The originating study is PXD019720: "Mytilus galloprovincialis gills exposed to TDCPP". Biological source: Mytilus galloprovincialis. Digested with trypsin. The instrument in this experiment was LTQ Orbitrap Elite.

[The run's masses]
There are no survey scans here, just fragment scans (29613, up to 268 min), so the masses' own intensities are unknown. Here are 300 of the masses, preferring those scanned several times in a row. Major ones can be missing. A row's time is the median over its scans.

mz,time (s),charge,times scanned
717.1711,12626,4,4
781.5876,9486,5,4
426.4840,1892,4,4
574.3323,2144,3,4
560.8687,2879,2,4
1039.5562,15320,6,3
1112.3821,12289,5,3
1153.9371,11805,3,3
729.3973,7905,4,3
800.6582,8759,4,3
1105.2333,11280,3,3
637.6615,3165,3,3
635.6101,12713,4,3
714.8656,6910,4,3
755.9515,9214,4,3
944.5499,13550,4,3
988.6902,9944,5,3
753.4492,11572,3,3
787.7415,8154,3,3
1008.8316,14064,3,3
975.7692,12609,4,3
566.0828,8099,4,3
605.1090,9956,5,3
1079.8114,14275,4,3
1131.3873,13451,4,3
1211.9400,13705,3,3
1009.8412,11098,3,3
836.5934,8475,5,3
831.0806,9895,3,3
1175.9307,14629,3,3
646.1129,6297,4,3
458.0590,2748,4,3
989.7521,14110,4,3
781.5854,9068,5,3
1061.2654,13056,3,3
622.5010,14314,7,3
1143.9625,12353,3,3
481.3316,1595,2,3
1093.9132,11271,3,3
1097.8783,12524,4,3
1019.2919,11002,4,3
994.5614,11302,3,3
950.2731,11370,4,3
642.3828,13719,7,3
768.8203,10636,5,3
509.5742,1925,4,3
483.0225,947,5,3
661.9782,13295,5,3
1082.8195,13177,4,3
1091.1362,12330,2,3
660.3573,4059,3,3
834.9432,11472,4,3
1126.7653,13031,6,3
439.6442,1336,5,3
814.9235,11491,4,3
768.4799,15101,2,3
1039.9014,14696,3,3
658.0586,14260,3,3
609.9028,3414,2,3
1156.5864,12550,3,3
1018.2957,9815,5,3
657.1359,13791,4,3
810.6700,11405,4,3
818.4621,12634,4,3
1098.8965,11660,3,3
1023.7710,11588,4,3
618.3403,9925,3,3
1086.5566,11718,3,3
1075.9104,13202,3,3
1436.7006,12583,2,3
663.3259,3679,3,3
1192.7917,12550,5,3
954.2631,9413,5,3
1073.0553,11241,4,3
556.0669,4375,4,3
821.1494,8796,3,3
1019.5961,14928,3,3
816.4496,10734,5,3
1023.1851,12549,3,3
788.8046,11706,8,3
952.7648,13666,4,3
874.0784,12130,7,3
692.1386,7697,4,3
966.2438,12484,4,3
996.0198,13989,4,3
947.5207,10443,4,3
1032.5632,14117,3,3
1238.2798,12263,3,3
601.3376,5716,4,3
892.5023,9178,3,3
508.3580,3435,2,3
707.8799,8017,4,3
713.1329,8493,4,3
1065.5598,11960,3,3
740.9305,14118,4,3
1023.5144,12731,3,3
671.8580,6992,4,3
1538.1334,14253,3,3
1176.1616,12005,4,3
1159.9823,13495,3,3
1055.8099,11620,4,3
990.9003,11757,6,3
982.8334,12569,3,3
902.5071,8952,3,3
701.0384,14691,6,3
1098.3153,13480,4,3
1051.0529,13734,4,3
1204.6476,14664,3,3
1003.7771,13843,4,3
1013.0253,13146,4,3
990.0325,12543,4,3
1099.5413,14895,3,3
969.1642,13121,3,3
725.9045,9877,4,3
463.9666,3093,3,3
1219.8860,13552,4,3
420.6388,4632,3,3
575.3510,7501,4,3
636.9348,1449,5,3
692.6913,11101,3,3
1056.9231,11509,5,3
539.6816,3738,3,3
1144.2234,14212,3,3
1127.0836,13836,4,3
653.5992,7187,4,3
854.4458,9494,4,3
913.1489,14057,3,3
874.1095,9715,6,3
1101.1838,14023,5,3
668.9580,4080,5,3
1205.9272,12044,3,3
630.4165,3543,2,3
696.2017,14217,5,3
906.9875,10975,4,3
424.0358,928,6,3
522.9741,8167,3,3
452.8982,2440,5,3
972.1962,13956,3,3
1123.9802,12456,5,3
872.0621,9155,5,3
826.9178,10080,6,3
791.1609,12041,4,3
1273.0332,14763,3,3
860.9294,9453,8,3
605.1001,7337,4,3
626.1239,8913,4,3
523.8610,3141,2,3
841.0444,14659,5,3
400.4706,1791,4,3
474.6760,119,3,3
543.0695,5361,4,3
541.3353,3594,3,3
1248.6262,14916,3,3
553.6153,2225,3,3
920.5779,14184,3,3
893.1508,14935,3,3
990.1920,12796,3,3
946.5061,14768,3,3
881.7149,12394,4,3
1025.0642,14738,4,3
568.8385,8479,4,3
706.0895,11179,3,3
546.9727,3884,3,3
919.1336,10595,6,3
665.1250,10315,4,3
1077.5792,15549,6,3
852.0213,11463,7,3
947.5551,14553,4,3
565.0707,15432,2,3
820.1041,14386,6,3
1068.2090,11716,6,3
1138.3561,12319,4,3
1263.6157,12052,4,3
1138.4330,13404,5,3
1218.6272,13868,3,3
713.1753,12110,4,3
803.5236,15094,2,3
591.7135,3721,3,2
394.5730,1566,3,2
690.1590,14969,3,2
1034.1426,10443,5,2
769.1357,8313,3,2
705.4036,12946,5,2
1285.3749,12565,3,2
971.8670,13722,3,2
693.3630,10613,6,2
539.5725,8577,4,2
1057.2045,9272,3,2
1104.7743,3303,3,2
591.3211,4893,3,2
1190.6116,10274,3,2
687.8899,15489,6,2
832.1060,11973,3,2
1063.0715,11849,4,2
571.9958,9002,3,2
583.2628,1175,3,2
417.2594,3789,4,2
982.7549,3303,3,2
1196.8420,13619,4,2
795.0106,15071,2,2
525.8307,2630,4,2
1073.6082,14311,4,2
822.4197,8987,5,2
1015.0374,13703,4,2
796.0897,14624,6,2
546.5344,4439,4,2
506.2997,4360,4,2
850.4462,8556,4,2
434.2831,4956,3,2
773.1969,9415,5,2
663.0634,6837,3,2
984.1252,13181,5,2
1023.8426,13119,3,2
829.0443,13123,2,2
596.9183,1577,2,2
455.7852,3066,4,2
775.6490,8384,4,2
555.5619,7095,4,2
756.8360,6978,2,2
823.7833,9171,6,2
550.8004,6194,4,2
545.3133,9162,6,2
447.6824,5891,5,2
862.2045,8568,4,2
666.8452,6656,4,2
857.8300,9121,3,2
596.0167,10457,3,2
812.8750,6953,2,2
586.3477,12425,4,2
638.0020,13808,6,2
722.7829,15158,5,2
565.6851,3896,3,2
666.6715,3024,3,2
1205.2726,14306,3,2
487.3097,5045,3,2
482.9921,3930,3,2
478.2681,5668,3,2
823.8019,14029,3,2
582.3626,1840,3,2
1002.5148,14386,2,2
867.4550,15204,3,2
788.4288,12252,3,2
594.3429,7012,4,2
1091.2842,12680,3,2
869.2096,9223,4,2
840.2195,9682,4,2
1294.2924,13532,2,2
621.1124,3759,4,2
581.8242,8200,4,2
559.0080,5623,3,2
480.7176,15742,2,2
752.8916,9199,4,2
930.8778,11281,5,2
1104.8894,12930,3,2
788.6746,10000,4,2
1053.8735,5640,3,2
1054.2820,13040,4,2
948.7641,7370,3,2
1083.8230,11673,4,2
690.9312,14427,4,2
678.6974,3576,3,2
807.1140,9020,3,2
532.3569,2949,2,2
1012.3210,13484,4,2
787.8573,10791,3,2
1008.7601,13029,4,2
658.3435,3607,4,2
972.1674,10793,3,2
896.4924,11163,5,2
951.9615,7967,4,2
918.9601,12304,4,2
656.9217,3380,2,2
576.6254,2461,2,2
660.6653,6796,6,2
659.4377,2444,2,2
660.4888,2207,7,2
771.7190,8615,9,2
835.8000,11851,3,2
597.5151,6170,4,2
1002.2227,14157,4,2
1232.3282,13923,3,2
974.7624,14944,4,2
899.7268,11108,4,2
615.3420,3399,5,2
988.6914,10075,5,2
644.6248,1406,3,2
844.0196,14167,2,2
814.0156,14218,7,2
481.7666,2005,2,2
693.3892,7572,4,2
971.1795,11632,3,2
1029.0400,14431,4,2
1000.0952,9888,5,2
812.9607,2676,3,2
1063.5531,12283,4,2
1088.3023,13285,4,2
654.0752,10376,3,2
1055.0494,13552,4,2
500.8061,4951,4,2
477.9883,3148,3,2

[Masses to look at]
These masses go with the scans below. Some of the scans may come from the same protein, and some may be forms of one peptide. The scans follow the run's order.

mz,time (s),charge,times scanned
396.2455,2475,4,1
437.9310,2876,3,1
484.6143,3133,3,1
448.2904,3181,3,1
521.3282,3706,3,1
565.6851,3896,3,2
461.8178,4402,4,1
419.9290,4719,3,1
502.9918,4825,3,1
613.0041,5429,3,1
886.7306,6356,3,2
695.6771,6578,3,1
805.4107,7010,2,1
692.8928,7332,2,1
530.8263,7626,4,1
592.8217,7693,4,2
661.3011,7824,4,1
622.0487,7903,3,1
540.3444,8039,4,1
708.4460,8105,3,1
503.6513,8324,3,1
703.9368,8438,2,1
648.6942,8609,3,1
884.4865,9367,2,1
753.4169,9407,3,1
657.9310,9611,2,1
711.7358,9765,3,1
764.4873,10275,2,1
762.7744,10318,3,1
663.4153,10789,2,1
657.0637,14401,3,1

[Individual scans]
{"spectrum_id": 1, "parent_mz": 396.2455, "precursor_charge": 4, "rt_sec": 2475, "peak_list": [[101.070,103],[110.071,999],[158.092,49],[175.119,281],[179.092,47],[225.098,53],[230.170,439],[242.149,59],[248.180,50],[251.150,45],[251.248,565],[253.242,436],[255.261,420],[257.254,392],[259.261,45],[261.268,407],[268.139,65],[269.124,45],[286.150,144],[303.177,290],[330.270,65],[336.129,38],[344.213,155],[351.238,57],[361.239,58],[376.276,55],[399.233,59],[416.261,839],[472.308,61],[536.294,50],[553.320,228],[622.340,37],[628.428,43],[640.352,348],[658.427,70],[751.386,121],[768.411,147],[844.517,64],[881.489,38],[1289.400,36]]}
Assignments:
* 175.119 = y(1) +R
* 303.177 = y(2) +Q
* 416.261 = y(3) +L
* 553.320 = y(4) +H
* 640.352 = y(5) +S
* 768.411 = y(6) +Q
* 881.489 = y(7) +L
* 344.213 = b(1) +(tmt)-N
* 351.238 = b(2)^2 +K(tmt)
* 158.092 = y(1)-17
* 286.150 = y(2)-17
* 399.233 = y(3)-17
* 536.294 = y(4)-17
* 622.340 = y(5)-18
* 751.386 = y(6)-17
* 225.098 = SH internal
* 242.149 = LQ internal
* 251.150 = HL internal
* 101.070 = immonium Q
* 110.071 = immonium H
* 230.170 = whole tag
Leading candidate: (tmt)-NK(tmt)LQSHLQR
ID confidence: near certain

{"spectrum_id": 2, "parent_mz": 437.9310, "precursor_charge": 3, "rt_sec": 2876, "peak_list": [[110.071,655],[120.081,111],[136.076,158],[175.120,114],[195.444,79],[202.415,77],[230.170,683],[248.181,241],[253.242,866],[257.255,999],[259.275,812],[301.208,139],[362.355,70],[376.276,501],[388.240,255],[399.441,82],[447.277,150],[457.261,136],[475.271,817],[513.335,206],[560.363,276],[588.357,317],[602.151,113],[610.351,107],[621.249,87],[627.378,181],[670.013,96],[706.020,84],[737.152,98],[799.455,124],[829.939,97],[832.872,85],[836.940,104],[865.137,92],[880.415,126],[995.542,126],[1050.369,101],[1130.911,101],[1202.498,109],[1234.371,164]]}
Assignments:
* 376.276 = y(1) +K(tmt)
* 513.335 = y(2) +H
* 627.378 = y(3) +N
* 301.208 = b(1) +(tmt)-A
* 388.240 = b(2) +S
* 475.271 = b(3) +S
* 588.357 = b(4) +L
* 799.455 = b(6) +PN
* 610.351 = y(3)-17
* 457.261 = b(3)-18
* 447.277 = a(3)
* 560.363 = a(4)
* 110.071 = immonium H
* 230.170 = whole tag
Leading candidate: (tmt)-ASSLPNHK(tmt)
ID confidence: near certain

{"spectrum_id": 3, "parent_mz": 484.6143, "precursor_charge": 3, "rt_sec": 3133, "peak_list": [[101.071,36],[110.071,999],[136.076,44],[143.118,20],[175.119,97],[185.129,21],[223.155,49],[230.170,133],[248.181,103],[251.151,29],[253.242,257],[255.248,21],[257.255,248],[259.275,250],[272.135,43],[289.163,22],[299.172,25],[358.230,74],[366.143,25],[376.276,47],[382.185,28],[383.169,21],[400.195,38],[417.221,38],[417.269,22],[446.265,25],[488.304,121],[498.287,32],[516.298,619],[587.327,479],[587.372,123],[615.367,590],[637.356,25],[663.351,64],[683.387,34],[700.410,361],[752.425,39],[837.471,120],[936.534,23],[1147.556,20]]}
Assignments:
* 175.119 = y(1) +R
* 289.163 = y(2) +N
* 417.221 = y(3) +Q
* 587.327 = y(5) +AV
* 700.410 = y(6) +L
* 837.471 = y(7) +H
* 358.230 = b(1) +(tmt)-Q
* 516.298 = b(3) +SA
* 615.367 = b(4) +V
* 752.425 = b(5) +H
* 272.135 = y(2)-17
* 400.195 = y(3)-17
* 683.387 = y(6)-17
* 498.287 = b(3)-18
* 417.269 = a(2)
* 488.304 = a(3)
* 587.372 = a(4)
* 185.129 = LA internal
* 223.155 = HL-28 internal
* 251.151 = HL internal
* 299.172 = AVQ internal
* 101.071 = immonium Q
* 110.071 = immonium H
* 230.170 = whole tag
Leading candidate: (tmt)-QSAVHLAVQNR
ID confidence: near certain

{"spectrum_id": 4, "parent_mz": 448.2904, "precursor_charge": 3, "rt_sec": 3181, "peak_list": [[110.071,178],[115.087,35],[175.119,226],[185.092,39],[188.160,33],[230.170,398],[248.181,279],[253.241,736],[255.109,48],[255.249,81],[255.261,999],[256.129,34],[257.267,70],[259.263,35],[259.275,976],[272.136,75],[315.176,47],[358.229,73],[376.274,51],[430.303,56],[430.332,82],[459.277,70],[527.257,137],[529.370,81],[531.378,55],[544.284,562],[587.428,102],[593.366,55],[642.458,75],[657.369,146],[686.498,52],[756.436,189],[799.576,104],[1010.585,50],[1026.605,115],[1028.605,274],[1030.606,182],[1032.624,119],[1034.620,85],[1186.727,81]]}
Assignments:
* 175.119 = y(1) +R
* 544.284 = y(5)
* 657.369 = y(6) +I
* 756.436 = y(7) +V
* 587.428 = b(1) +(tmt)-K(tmt)
* 686.498 = b(2) +V
* 799.576 = b(3) +I
* 272.136 = y(2)-17
* 527.257 = y(5)-17
* 256.129 = PSA internal
* 230.170 = whole tag
Leading candidate: (tmt)-K(tmt)VIPSANR
ID confidence: near certain

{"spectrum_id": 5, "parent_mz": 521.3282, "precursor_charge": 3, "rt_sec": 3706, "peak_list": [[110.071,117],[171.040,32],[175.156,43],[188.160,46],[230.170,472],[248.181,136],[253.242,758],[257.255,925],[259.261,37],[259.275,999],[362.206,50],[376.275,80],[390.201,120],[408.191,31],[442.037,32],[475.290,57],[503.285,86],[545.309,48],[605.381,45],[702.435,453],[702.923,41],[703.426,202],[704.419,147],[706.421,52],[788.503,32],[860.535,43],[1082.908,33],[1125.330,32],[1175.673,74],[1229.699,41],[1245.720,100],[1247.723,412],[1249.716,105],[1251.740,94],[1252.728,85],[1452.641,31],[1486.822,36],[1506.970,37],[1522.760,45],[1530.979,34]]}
Assignments:
* 376.275 = y(1) +K(tmt)
* 605.381 = y(4) +GTA
* 702.435 = y(5) +P
* 390.201 = b(1) +(tmt)-C(cam)
* 503.285 = b(2) +I
* 860.535 = b(3) +K(tmt)
* 362.206 = a(1)
* 475.290 = a(2)
* 230.170 = whole tag
Leading candidate: (tmt)-C(cam)IK(tmt)PGTAK(tmt)
ID confidence: very likely

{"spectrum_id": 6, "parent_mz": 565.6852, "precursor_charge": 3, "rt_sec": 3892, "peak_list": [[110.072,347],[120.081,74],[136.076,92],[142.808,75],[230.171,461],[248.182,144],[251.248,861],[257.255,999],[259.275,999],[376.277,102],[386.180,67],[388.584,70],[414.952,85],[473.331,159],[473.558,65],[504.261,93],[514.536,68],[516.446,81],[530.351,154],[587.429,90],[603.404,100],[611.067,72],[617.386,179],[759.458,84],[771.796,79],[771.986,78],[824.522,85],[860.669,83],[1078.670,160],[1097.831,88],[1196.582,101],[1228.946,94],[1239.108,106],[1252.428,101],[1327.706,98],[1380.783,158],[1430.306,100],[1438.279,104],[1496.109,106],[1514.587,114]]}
Assignments:
* 376.277 = y(1) +K(tmt)
* 473.331 = y(2) +P
* 530.351 = y(3) +G
* 617.386 = y(4) +S
* 759.458 = y(6) +AA
* 587.429 = b(1) +(tmt)-K(tmt)
* 1078.670 = b(6)
* 136.076 = immonium Y
* 230.171 = whole tag
Leading candidate: (tmt)-K(tmt)VYSAASGPK(tmt)
ID confidence: very likely

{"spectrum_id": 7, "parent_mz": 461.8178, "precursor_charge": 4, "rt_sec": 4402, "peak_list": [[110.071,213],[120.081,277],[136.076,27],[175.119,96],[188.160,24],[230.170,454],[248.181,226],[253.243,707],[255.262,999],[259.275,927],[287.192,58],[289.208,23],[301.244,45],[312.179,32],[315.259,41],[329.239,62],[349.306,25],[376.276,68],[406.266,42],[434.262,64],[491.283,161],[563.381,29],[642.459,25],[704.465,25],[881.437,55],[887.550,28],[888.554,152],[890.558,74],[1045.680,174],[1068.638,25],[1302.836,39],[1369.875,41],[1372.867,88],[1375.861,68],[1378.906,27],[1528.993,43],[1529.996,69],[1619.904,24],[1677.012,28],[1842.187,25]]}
Assignments:
* 376.276 = y(1) +K(tmt)
* 1045.680 = y(6)
* 329.239 = b(1) +(tmt)-V
* 301.244 = a(1)
* 230.170 = whole tag
Leading candidate: (tmt)-VK(tmt)LPSGAK(tmt)K(tmt)
ID confidence: very likely

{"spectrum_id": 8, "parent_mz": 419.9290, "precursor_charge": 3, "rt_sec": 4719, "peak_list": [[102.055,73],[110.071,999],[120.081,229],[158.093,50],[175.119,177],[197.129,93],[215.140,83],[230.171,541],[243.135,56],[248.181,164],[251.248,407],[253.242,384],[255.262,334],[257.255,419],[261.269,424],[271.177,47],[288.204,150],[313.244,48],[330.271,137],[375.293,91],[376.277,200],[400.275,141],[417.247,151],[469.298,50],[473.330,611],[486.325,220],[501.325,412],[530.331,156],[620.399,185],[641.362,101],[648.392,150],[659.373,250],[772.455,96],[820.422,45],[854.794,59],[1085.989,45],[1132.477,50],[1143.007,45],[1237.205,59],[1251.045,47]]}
Assignments:
* 376.277 = y(1) +K(tmt)
* 473.330 = y(2) +P
* 400.275 = b(2) +(tmt)-GL
* 501.325 = b(3) +T
* 648.392 = b(4) +F
* 620.399 = a(4)
* 110.071 = immonium H
* 120.081 = immonium F
* 230.171 = whole tag
Leading candidate: (tmt)-GLTFHPK(tmt)
ID confidence: very likely

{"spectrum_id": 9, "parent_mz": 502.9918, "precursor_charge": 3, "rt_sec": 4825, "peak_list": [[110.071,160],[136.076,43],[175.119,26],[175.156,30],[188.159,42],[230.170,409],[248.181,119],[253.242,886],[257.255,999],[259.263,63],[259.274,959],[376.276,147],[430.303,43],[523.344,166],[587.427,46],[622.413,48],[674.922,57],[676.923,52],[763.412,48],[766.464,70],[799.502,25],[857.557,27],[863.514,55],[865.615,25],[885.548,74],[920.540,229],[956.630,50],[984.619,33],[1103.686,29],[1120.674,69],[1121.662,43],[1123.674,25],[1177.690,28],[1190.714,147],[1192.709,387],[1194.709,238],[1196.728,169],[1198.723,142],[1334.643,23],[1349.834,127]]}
Assignments:
* 376.276 = y(1) +K(tmt)
* 523.344 = y(2) +F
* 622.413 = y(3) +V
* 766.464 = y(5) +GS
* 863.514 = y(6) +P
* 920.540 = y(7) +G
* 587.427 = b(1) +(tmt)-K(tmt)
* 885.548 = b(5)
* 984.619 = b(6) +V
* 857.557 = a(5)
* 956.630 = a(6)
* 230.170 = whole tag
Leading candidate: (tmt)-K(tmt)GPGSVFK(tmt)
ID confidence: very likely

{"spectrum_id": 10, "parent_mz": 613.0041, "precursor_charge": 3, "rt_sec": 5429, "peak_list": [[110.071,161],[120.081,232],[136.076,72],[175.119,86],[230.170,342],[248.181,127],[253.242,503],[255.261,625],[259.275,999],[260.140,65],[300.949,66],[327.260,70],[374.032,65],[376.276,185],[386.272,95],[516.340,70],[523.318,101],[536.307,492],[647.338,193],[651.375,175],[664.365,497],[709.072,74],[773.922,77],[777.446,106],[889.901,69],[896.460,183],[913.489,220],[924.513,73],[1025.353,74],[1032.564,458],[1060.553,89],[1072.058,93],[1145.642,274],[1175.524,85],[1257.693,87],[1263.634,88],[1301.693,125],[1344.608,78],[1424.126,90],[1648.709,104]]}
Assignments:
* 376.276 = y(1) +K(tmt)
* 536.307 = y(2) +C(cam)
* 664.365 = y(3) +Q
* 777.446 = y(4) +I
* 924.513 = y(5) +F
* 386.272 = b(1) +(tmt)-R
* 913.489 = b(6)
* 1060.553 = b(7) +F
* 1301.693 = b(9) +IQ
* 260.140 = y(2)-17^2
* 647.338 = y(3)-17
* 523.318 = b(3)-17
* 651.375 = b(4)-17
* 896.460 = b(6)-17
* 1032.564 = a(7)
* 120.081 = immonium F
* 230.170 = whole tag
Leading candidate: (tmt)-RPGQMNFIQC(cam)K(tmt)
ID confidence: near certain

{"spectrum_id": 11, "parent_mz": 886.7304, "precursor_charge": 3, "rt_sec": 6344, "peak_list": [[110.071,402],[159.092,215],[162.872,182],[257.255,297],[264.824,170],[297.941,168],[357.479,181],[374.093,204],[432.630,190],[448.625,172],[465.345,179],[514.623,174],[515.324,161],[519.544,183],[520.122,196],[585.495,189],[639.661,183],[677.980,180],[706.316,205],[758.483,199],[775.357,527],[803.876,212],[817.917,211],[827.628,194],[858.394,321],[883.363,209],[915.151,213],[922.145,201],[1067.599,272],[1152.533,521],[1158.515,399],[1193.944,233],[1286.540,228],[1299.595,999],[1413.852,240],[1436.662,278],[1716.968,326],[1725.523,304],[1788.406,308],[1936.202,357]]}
Assignments:
* 1152.533 = y(10)
* 1299.595 = y(11) +F
* 1436.662 = y(12) +H
* 775.357 = b(5)
* 858.394 = b(6)-64
* 1158.515 = b(8)-64
* 110.071 = immonium H
* 159.092 = immonium W
Leading candidate: (tmt)-AC(cam)ANEM(ox)WNHFNSVNNSFNTR
ID confidence: toss-up

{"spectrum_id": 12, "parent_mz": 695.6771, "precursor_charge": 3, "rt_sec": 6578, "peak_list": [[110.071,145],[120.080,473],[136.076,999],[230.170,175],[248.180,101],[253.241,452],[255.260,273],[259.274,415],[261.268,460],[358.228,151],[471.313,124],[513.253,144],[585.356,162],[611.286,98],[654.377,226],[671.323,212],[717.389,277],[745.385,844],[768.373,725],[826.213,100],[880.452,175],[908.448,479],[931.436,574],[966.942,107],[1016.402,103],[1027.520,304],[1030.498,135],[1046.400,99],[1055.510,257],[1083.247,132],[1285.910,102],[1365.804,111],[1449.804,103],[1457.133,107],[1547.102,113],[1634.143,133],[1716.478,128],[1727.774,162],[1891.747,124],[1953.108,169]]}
Assignments:
* 513.253 = y(4)
* 671.323 = y(6) +SA
* 768.373 = y(7) +P
* 931.436 = y(8) +Y
* 1030.498 = y(9) +V
* 358.228 = b(1) +(tmt)-Q
* 471.313 = b(2) +L
* 585.356 = b(4) +GG
* 745.385 = b(5) +C(cam)
* 908.448 = b(6) +Y
* 1055.510 = b(7) +F
* 717.389 = a(5)
* 880.452 = a(6)
* 1027.520 = a(7)
* 110.071 = immonium H
* 120.080 = immonium F
* 136.076 = immonium Y
* 230.170 = whole tag
Leading candidate: (tmt)-QLGGC(cam)YFVYPSASHNR
ID confidence: near certain

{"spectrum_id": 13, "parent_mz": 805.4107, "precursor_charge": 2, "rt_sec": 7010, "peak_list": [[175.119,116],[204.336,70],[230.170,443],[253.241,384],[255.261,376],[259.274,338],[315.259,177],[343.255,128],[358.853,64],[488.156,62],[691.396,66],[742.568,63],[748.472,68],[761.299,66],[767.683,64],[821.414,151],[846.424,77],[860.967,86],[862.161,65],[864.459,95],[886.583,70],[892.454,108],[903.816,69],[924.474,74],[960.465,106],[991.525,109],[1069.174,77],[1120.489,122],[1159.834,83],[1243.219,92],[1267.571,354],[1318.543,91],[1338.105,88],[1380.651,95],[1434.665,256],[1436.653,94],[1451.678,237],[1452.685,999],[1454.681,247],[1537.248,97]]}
Assignments:
* 175.119 = y(1) +R
* 846.424 = y(8)
* 960.465 = y(9) +N
* 1120.489 = y(10) +C(cam)
* 1267.571 = y(11) +F
* 343.255 = b(1) +(tmt)-I
* 821.414 = b(5)
* 892.454 = b(6) +A
* 991.525 = b(7) +V
* 315.259 = a(1)
* 864.459 = a(6)
* 230.170 = whole tag
Leading candidate: (tmt)-IFC(cam)NGAVGC(cam)INR
ID confidence: near certain

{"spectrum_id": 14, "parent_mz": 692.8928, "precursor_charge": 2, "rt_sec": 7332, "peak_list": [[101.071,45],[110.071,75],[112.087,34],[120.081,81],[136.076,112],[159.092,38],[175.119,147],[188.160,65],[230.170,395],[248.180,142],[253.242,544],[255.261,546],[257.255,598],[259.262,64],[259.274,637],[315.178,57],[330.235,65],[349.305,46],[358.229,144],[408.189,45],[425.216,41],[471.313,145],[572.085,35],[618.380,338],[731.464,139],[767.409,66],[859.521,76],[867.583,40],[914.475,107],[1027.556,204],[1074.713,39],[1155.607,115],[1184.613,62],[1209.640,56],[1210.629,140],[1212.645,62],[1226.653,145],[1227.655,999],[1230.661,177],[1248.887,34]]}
Assignments:
* 175.119 = y(1) +R
* 425.216 = y(3) +YS
* 767.409 = y(6) +LQT
* 914.475 = y(7) +F
* 1027.556 = y(8) +L
* 358.229 = b(1) +(tmt)-Q
* 471.313 = b(2) +L
* 618.380 = b(3) +F
* 731.464 = b(4) +L
* 859.521 = b(5) +Q
* 408.189 = y(3)-17
* 330.235 = a(1)
* 101.071 = immonium Q
* 112.087 = immonium R-17
* 120.081 = immonium F
* 136.076 = immonium Y
* 230.170 = whole tag
Leading candidate: (tmt)-QLFLQTYSR
ID confidence: near certain

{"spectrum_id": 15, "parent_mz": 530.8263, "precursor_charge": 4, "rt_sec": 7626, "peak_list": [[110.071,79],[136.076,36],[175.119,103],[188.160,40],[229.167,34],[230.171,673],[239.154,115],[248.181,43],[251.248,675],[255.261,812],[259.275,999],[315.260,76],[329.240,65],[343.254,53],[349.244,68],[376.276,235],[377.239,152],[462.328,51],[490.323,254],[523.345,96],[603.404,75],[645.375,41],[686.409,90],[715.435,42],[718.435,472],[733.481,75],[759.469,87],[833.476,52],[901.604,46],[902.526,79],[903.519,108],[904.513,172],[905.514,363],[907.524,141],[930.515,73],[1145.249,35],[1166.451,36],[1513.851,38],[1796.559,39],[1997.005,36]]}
Assignments:
* 175.119 = y(1) +R
* 377.239 = b(1) +(tmt)-F
* 490.323 = b(2) +L
* 603.404 = b(3) +I
* 718.435 = b(4) +D
* 930.515 = b(6) +PD
* 759.469 = y(4)-17
* 349.244 = a(1)
* 462.328 = a(2)
* 230.171 = whole tag
Leading candidate: (tmt)-FLIDPDGK(tmt)PFK(tmt)R
ID confidence: very likely

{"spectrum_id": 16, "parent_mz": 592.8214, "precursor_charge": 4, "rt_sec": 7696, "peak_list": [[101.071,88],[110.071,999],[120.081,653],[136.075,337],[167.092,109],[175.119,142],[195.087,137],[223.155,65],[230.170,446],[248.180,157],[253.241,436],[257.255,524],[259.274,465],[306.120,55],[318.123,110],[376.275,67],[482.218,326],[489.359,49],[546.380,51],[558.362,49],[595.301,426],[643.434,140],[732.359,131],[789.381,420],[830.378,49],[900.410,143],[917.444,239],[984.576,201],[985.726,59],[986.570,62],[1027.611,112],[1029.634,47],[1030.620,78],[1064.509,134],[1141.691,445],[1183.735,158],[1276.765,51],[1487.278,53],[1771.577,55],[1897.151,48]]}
Assignments:
* 175.119 = y(1) +R
* 482.218 = y(3) +FC(cam)
* 595.301 = y(4) +I
* 732.359 = y(5) +H
* 789.381 = y(6) +G
* 917.444 = y(7) +Q
* 1064.509 = y(8) +F
* 1141.691 = b(6)
* 318.123 = y(2)-17
* 900.410 = y(7)-17
* 167.092 = GH-28 internal
* 195.087 = GH internal
* 101.071 = immonium Q
* 110.071 = immonium H
* 120.081 = immonium F
* 136.075 = immonium Y
* 230.170 = whole tag
Leading candidate: (tmt)-QK(tmt)PLTDYFQGHIFC(cam)R
ID confidence: near certain

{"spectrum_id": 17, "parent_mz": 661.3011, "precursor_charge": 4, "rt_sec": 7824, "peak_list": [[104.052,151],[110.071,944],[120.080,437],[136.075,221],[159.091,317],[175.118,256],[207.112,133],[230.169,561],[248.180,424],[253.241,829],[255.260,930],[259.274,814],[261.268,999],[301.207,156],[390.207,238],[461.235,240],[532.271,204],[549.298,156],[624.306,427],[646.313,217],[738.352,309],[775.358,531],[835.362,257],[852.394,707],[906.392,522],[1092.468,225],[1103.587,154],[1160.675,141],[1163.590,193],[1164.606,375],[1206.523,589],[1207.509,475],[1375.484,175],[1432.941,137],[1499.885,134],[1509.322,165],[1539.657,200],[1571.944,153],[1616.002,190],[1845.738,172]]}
Assignments:
* 175.118 = y(1) +R
* 390.207 = y(3) +NT
* 624.306 = y(5) +SF
* 738.352 = y(6) +N
* 852.394 = y(7) +N
* 301.207 = b(1) +(tmt)-A
* 461.235 = b(2) +C(cam)
* 532.271 = b(3) +A
* 646.313 = b(4) +N
* 775.358 = b(5) +E
* 906.392 = b(6) +M
* 1092.468 = b(7) +W
* 1206.523 = b(8) +N
* 835.362 = y(7)-17
* 104.052 = immonium M
* 110.071 = immonium H
* 120.080 = immonium F
* 159.091 = immonium W
* 230.169 = whole tag
Leading candidate: (tmt)-AC(cam)ANEMWNHFNSVNNSFNTR
ID confidence: near certain

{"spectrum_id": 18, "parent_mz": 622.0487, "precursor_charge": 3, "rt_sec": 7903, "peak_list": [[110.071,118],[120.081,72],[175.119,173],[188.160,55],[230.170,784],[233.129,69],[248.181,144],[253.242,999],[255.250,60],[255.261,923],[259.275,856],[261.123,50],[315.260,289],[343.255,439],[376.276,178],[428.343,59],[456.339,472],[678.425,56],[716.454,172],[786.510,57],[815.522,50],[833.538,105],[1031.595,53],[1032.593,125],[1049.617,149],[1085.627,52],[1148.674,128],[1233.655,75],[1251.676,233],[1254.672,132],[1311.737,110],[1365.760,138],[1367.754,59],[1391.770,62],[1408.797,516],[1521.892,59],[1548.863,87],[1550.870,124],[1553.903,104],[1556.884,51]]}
Assignments:
* 175.119 = y(1) +R
* 833.538 = y(5)
* 1049.617 = y(7) +TD
* 1148.674 = y(8) +V
* 1311.737 = y(9) +Y
* 1408.797 = y(10) +P
* 1521.892 = y(11) +L
* 343.255 = b(1) +(tmt)-I
* 456.339 = b(2) +L
* 716.454 = b(4) +PY
* 815.522 = b(5) +V
* 1031.595 = b(7) +TD
* 1032.593 = y(7)-17
* 1391.770 = y(10)-17
* 315.260 = a(1)
* 428.343 = a(2)
* 230.170 = whole tag
Leading candidate: (tmt)-ILPYVTDK(tmt)TISR
ID confidence: near certain

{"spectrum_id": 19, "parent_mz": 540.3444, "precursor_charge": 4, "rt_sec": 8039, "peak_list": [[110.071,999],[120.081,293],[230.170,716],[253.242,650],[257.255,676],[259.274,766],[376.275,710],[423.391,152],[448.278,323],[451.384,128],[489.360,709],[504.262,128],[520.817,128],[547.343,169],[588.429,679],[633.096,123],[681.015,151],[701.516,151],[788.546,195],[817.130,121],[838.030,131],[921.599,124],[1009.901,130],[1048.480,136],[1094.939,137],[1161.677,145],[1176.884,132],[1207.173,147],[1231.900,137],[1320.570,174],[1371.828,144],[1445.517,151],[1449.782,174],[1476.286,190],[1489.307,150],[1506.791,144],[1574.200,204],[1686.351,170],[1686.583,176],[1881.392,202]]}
Assignments:
* 376.275 = y(1) +K(tmt)
* 489.360 = y(2) +I
* 588.429 = y(3) +V
* 701.516 = y(4) +I
* 788.546 = y(5) +S
* 448.278 = b(2) +(tmt)-FA
* 547.343 = b(3) +V
* 110.071 = immonium H
* 120.081 = immonium F
* 230.170 = whole tag
Leading candidate: (tmt)-FAVLDK(tmt)THSIVIK(tmt)
ID confidence: near certain

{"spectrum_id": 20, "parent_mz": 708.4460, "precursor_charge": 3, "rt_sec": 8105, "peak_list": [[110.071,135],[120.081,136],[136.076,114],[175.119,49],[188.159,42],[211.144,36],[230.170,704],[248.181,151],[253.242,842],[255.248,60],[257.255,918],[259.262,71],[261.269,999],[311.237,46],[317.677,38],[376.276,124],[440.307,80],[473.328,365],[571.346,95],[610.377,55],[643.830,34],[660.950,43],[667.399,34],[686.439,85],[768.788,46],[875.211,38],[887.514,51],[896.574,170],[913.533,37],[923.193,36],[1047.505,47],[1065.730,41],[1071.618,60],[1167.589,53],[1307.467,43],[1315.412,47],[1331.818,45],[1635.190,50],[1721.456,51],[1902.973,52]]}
Assignments:
* 376.276 = y(1) +K(tmt)
* 473.328 = y(2) +P
* 686.439 = y(5) +GGV
* 896.574 = y(7) +PI
* 440.307 = b(2) +(tmt)-PL
* 571.346 = b(3) +M
* 230.170 = whole tag
Leading candidate: (tmt)-PLMIEGK(tmt)PIGGVPK(tmt)
ID confidence: very likely

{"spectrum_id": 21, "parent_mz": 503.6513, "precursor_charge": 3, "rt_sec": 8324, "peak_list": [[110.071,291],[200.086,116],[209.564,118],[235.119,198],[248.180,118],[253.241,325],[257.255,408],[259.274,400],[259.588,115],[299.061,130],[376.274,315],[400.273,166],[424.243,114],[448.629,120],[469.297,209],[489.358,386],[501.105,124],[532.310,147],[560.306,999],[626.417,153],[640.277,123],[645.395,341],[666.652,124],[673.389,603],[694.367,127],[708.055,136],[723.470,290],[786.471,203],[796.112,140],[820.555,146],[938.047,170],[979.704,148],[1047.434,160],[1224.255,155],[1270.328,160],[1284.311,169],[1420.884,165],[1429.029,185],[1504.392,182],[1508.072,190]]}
Assignments:
* 376.274 = y(1) +K(tmt)
* 489.358 = y(2) +I
* 626.417 = y(3) +H
* 723.470 = y(4) +P
* 400.273 = b(2) +(tmt)-LG
* 560.306 = b(3) +C(cam)
* 673.389 = b(4) +L
* 786.471 = b(5) +I
* 532.310 = a(3)
* 645.395 = a(4)
* 235.119 = PH internal
* 110.071 = immonium H
Leading candidate: (tmt)-LGC(cam)LIPHIK(tmt)
ID confidence: near certain

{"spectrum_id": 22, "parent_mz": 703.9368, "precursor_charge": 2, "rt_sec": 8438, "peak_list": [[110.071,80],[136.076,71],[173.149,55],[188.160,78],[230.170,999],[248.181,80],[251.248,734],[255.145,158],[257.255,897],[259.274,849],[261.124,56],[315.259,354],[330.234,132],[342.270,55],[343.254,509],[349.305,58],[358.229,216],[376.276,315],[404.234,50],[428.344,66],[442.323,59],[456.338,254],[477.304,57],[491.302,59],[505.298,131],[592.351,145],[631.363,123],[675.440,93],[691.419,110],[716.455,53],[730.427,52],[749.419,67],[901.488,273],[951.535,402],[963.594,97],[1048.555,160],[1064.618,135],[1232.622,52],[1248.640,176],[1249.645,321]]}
Compared with scan 18, this peptide measures about 457.27 Da lighter. Shared peaks include scan 18's b(1), b(2) and b(4). Shifted by that mass: that scan's y(5) to 376.276 (y(1) here), y(7) to 592.351 (y(3) here), y(8) to 691.419 (y(4) here), y(10) to 951.535 (y(6) here), y(11) to 1064.618 (y(7) here).
Assignments:
* 376.276 = y(1) +K(tmt)
* 491.302 = y(2) +D
* 592.351 = y(3) +T
* 691.419 = y(4) +V
* 951.535 = y(6) +PY
* 1064.618 = y(7) +L
* 343.254 = b(1) +(tmt)-I
* 456.338 = b(2) +L
* 716.455 = b(4) +PY
* 315.259 = a(1)
* 428.344 = a(2)
* 136.076 = immonium Y
* 230.170 = whole tag
Leading candidate: (tmt)-ILPYVTDK(tmt)
ID confidence: near certain

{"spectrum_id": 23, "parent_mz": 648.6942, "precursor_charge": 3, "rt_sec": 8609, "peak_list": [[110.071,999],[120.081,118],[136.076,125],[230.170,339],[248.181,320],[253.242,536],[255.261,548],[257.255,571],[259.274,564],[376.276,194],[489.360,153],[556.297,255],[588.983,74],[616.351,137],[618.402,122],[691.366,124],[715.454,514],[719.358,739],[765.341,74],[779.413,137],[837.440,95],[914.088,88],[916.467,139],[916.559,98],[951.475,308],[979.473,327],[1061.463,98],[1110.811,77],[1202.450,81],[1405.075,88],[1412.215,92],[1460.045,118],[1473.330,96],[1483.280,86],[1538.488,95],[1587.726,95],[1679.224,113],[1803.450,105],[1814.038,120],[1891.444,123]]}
Assignments:
* 376.276 = y(1) +K(tmt)
* 489.360 = y(2) +L
* 618.402 = y(3) +E
* 715.454 = y(4) +P
* 556.297 = b(2) +(tmt)-YY
* 719.358 = b(3) +Y
* 979.473 = b(5) +PY
* 691.366 = a(3)
* 951.475 = a(5)
* 110.071 = immonium H
* 136.076 = immonium Y
* 230.170 = whole tag
Leading candidate: (tmt)-YYYPYHLPELK(tmt)
ID confidence: near certain

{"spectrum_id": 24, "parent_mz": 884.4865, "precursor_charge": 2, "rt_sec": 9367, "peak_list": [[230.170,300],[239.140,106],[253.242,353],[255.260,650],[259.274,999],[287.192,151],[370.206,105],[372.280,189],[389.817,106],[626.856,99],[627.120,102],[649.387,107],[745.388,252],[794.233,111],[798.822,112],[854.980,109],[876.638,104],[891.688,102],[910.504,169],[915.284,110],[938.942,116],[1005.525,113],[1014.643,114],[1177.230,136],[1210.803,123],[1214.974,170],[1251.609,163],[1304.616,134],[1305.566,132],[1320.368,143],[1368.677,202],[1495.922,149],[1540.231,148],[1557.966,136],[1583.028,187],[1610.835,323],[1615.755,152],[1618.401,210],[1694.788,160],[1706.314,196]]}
Assignments:
* 649.387 = y(3) +C(cam)LK(tmt)
* 910.504 = y(5) +FN
* 1368.677 = y(9)
* 287.192 = b(1) +(tmt)-G
* 745.388 = b(5)
* 1005.525 = b(7) +IF
* 372.280 = a(2)
* 230.170 = whole tag
Leading candidate: (tmt)-GIGQC(cam)IFNC(cam)LK(tmt)
ID confidence: near certain

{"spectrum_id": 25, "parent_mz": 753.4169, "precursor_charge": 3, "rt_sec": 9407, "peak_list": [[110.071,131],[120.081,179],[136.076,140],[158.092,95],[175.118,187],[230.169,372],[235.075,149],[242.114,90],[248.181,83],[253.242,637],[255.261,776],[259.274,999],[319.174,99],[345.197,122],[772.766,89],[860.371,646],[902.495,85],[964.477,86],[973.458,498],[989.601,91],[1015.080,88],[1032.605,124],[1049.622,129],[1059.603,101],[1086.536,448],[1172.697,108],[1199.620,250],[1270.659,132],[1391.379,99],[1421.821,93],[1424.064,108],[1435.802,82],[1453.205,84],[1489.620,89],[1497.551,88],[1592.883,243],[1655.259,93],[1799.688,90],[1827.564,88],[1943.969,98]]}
Assignments:
* 175.118 = y(1) +R
* 319.174 = y(3) +GS
* 860.371 = y(7)
* 973.458 = y(8) +I
* 1086.536 = y(9) +L
* 1199.620 = y(10) +L
* 1270.659 = y(11) +A
* 345.197 = b(1) +(tmt)-D
* 1172.697 = b(7)
* 158.092 = y(1)-17
* 120.081 = immonium F
* 136.076 = immonium Y
* 230.169 = whole tag
Leading candidate: (tmt)-DK(tmt)GQTALLIAC(cam)FYGSR
ID confidence: near certain

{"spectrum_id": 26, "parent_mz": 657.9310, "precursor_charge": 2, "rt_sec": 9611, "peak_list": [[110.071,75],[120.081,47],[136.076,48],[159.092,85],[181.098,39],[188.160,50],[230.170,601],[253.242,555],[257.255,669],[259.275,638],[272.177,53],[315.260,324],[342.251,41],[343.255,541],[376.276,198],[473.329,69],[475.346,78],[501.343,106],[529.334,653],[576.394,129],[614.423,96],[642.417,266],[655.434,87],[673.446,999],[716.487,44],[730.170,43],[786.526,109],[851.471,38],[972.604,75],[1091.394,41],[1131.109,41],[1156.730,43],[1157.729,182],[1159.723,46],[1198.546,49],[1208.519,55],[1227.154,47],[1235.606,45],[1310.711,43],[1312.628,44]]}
Assignments:
* 376.276 = y(1) +K(tmt)
* 475.346 = y(2) +V
* 576.394 = y(3) +T
* 673.446 = y(4) +P
* 786.526 = y(5) +I
* 972.604 = y(6) +W
* 343.255 = b(1) +(tmt)-L
* 529.334 = b(2) +W
* 642.417 = b(3) +I
* 655.434 = y(4)-18
* 315.260 = a(1)
* 501.343 = a(2)
* 614.423 = a(3)
* 159.092 = immonium W
* 230.170 = whole tag
Leading candidate: (tmt)-LWIPTVK(tmt)
ID confidence: very likely

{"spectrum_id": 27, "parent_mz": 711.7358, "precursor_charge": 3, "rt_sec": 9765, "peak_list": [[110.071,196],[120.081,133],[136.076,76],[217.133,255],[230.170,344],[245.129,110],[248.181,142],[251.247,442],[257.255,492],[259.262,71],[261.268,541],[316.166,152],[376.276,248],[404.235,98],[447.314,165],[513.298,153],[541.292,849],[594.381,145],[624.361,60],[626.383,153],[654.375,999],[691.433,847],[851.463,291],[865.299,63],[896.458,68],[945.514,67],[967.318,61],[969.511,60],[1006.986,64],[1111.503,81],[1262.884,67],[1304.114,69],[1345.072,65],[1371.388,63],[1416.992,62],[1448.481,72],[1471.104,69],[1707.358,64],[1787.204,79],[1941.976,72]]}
Assignments:
* 376.276 = y(1) +K(tmt)
* 447.314 = y(2) +A
* 594.381 = y(3) +F
* 691.433 = y(4) +P
* 851.463 = y(5) +C(cam)
* 404.235 = b(2) +(tmt)-SS
* 541.292 = b(3) +H
* 654.375 = b(4) +I
* 513.298 = a(3)
* 626.383 = a(4)
* 217.133 = PF-28 internal
* 245.129 = PF internal
* 316.166 = PFA internal
* 110.071 = immonium H
* 120.081 = immonium F
* 230.170 = whole tag
Leading candidate: (tmt)-SSHIPFALSIC(cam)PFAK(tmt)
ID confidence: near certain

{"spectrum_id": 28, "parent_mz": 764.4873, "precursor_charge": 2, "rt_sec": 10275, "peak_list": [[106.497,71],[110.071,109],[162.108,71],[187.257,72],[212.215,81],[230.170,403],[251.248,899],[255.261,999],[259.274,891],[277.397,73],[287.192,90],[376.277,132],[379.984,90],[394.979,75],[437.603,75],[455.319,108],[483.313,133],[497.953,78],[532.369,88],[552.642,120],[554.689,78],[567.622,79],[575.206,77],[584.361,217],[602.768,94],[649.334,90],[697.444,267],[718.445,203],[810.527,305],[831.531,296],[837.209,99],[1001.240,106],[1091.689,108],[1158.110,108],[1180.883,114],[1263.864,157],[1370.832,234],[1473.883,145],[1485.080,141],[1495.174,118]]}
Assignments:
* 376.277 = y(1) +K(tmt)
* 532.369 = y(3) +GV
* 718.445 = y(4) +W
* 831.531 = y(5) +L
* 287.192 = b(1) +(tmt)-G
* 483.313 = b(3) +PV
* 584.361 = b(4) +T
* 697.444 = b(5) +I
* 810.527 = b(6) +L
* 455.319 = a(3)
* 230.170 = whole tag
Leading candidate: (tmt)-GPVTILWGVK(tmt)
ID confidence: near certain

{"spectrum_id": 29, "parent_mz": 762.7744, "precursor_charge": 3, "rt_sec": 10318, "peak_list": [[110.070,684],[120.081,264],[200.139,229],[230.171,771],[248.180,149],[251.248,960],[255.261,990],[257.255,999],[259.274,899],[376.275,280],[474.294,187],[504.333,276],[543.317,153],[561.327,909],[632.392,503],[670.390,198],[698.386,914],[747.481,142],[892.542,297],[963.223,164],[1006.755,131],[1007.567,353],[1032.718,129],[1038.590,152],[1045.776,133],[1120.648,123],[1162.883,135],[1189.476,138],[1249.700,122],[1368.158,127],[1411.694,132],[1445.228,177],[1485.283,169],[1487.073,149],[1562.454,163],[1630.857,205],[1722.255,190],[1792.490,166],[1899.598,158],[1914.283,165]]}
Assignments:
* 376.275 = y(1) +K(tmt)
* 504.333 = y(2) +Q
* 632.392 = y(3) +Q
* 892.542 = y(5) +FL
* 1007.567 = y(6) +D
* 1120.648 = y(7) +I
* 474.294 = b(2) +(tmt)-MI
* 561.327 = b(3) +S
* 698.386 = b(4) +H
* 1038.590 = b(7) +LNI
* 543.317 = b(3)-18
* 670.390 = a(4)
* 110.070 = immonium H
* 120.081 = immonium F
* 230.171 = whole tag
Leading candidate: (tmt)-MISHLNIQIDFLQQK(tmt)
ID confidence: near certain

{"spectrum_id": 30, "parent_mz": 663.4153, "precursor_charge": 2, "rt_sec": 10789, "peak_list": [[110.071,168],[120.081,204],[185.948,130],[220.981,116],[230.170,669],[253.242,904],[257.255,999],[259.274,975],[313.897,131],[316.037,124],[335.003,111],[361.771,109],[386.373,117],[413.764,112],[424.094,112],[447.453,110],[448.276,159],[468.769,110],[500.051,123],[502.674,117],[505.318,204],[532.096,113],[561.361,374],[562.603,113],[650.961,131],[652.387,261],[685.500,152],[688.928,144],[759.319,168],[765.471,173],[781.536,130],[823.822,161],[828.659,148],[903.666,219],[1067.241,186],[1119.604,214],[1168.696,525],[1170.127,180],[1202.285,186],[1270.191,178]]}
Assignments:
* 505.318 = y(2) +EK(tmt)
* 652.387 = y(3) +F
* 765.471 = y(4) +I
* 448.276 = b(2) +(tmt)-FA
* 561.361 = b(3) +L
* 120.081 = immonium F
* 230.170 = whole tag
Leading candidate: (tmt)-FALIFEK(tmt)
ID confidence: toss-up
Alternative assignments: (tmt)-FALLFEK(tmt) [toss-up]

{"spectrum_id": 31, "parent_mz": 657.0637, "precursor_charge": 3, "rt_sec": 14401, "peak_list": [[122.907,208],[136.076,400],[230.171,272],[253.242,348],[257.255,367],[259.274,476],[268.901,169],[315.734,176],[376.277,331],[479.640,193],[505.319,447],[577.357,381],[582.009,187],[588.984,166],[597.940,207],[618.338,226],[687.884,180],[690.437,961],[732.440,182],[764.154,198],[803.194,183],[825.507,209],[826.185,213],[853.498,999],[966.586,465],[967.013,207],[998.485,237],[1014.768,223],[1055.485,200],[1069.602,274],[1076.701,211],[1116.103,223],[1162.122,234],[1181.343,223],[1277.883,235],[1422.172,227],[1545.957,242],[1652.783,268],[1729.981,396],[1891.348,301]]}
Assignments:
* 376.277 = y(1) +K(tmt)
* 505.319 = y(2) +E
* 732.440 = y(4) +NL
* 577.357 = b(3) +(tmt)-LSF
* 690.437 = b(4) +L
* 853.498 = b(5) +Y
* 966.586 = b(6) +L
* 825.507 = a(5)
* 136.076 = immonium Y
* 230.171 = whole tag
Leading candidate: (tmt)-LSFLYLLTGNLEK(tmt)
ID confidence: near certain

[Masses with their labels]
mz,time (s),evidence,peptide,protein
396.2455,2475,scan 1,(tmt)-NK(tmt)LQSHLQR,Tektin (A0A8B6HQ37)
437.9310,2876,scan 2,(tmt)-ASSLPNHK(tmt),Dynein axonemal heavy chain 7 (A0A8B6GAC6)
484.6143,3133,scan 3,(tmt)-QSAVHLAVQNR,RING-type E3 ubiquitin transferase (A0A8B6CCB1)
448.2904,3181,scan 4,(tmt)-K(tmt)VIPSANR,Large ribosomal subunit protein uL2 (A0A8B6C5C7)
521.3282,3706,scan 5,(tmt)-C(cam)IK(tmt)PGTAK(tmt),RING-type E3 ubiquitin transferase (A0A8B6CCB1)
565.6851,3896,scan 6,(tmt)-K(tmt)VYSAASGPK(tmt),ATP-dependent DNA helicase 2 subunit 2 (A0A8B6DPW3)
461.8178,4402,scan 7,(tmt)-VK(tmt)LPSGAK(tmt)K(tmt),Large ribosomal subunit protein uL2 (A0A8B6C5C7)
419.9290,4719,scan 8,(tmt)-GLTFHPK(tmt),Coatomer subunit alpha (A0A8B6EAM9)
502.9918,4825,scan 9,(tmt)-K(tmt)GPGSVFK(tmt),Large ribosomal subunit protein uL2 (A0A8B6C5C7)
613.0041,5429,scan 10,(tmt)-RPGQMNFIQC(cam)K(tmt),Uncharacterized protein (A0A8B6E041)
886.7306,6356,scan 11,(tmt)-AC(cam)ANEM(ox)WNHFNSVNNSFNTR (uncertain),"Tektin (A0A8B6HQ37), if the peptide is right"
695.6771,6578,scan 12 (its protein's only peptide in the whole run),(tmt)-QLGGC(cam)YFVYPSASHNR,HD/PDEase domain-containing protein (A0A8B6D8M3) (rests on one peptide)
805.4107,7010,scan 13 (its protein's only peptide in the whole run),(tmt)-IFC(cam)NGAVGC(cam)INR,Uncharacterized protein (A0A8B6D786) (rests on one peptide)
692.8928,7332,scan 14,(tmt)-QLFLQTYSR,Coatomer subunit alpha (A0A8B6EAM9)
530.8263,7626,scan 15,(tmt)-FLIDPDGK(tmt)PFK(tmt)R,Glutathione peroxidase (F1DRM2)
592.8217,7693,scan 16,(tmt)-QK(tmt)PLTDYFQGHIFC(cam)R,"Elongation factor Tu, mitochondrial (A0A8B6EGY0)"
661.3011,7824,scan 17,(tmt)-AC(cam)ANEMWNHFNSVNNSFNTR,Tektin (A0A8B6HQ37)
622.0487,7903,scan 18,(tmt)-ILPYVTDK(tmt)TISR,Tektin (A0A8B6HQ37)
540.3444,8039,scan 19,(tmt)-FAVLDK(tmt)THSIVIK(tmt),Coatomer subunit alpha (A0A8B6EAM9)
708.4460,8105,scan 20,(tmt)-PLMIEGK(tmt)PIGGVPK(tmt),Protein N-terminal asparagine amidohydrolase (A0A8B6F376)
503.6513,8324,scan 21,(tmt)-LGC(cam)LIPHIK(tmt),ATP-dependent DNA helicase 2 subunit 2 (A0A8B6DPW3)
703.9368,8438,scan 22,(tmt)-ILPYVTDK(tmt),Tektin (A0A8B6HQ37)
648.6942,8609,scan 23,(tmt)-YYYPYHLPELK(tmt),RING-type E3 ubiquitin transferase (A0A8B6CCB1)
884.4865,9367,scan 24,(tmt)-GIGQC(cam)IFNC(cam)LK(tmt),Uncharacterized protein (A0A8B6E041)
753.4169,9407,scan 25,(tmt)-DK(tmt)GQTALLIAC(cam)FYGSR,RING-type E3 ubiquitin transferase (A0A8B6CCB1)
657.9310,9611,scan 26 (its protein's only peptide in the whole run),(tmt)-LWIPTVK(tmt),Centriolar protein POC1 (A0A8B6GCW0) (rests on one peptide)
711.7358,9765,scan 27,(tmt)-SSHIPFALSIC(cam)PFAK(tmt),Protein transport protein SEC24 (A0A8B6CK18)
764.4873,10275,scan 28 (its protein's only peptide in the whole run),(tmt)-GPVTILWGVK(tmt),Ras association domain-containing protein 2/4 (A0A8B6CXF0) (rests on one peptide)
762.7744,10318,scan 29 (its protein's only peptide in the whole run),(tmt)-MISHLNIQIDFLQQK(tmt),Centrosomal protein CEP135 (A0A8B6DNA3) (rests on one peptide)
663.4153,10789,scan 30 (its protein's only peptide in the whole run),(tmt)-FALIFEK(tmt) (I or L uncertain),Alpha-mannosidase (A0A8B6DBK2) (rests on one peptide)
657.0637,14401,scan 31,(tmt)-LSFLYLLTGNLEK(tmt),Coatomer subunit alpha (A0A8B6EAM9)

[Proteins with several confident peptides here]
- Scans 1, 17, 18 and 22: 4 peptides of Tektin (MGAL_10B037938, A0A8B6HQ37). These scans cover residues 48-59, 325-344 and 353-361 of its 489 residues. Scan 11 may belong here too.
- Scans 3, 5, 23 and 25: 4 peptides of RING-type E3 ubiquitin transferase (MGAL_10B063918, A0A8B6CCB1). These scans cover residues 670-688, 1004-1014 and 1140-1155 of its 1340 residues.
- Scans 4, 7 and 9: 3 peptides of Large ribosomal subunit protein uL2 (MGAL_10B002447, A0A8B6C5C7). These scans cover residues 10-17 and 148-163 of its 260 residues.
- Scans 6 and 21: 2 peptides of ATP-dependent DNA helicase 2 subunit 2 (MGAL_10B023727, A0A8B6DPW3). These scans cover residues 7-25 of its 76 residues.
- Scans 8, 14, 19 and 31: 4 peptides of Coatomer subunit alpha (MGAL_10B085042, A0A8B6EAM9). These scans cover residues 14-20, 428-440, 705-717 and 958-966 of its 1225 residues.
- Scans 10 and 24: 2 peptides of Uncharacterized protein (MGAL_10B047753, A0A8B6E041). These scans cover residues 81-102 of its 109 residues.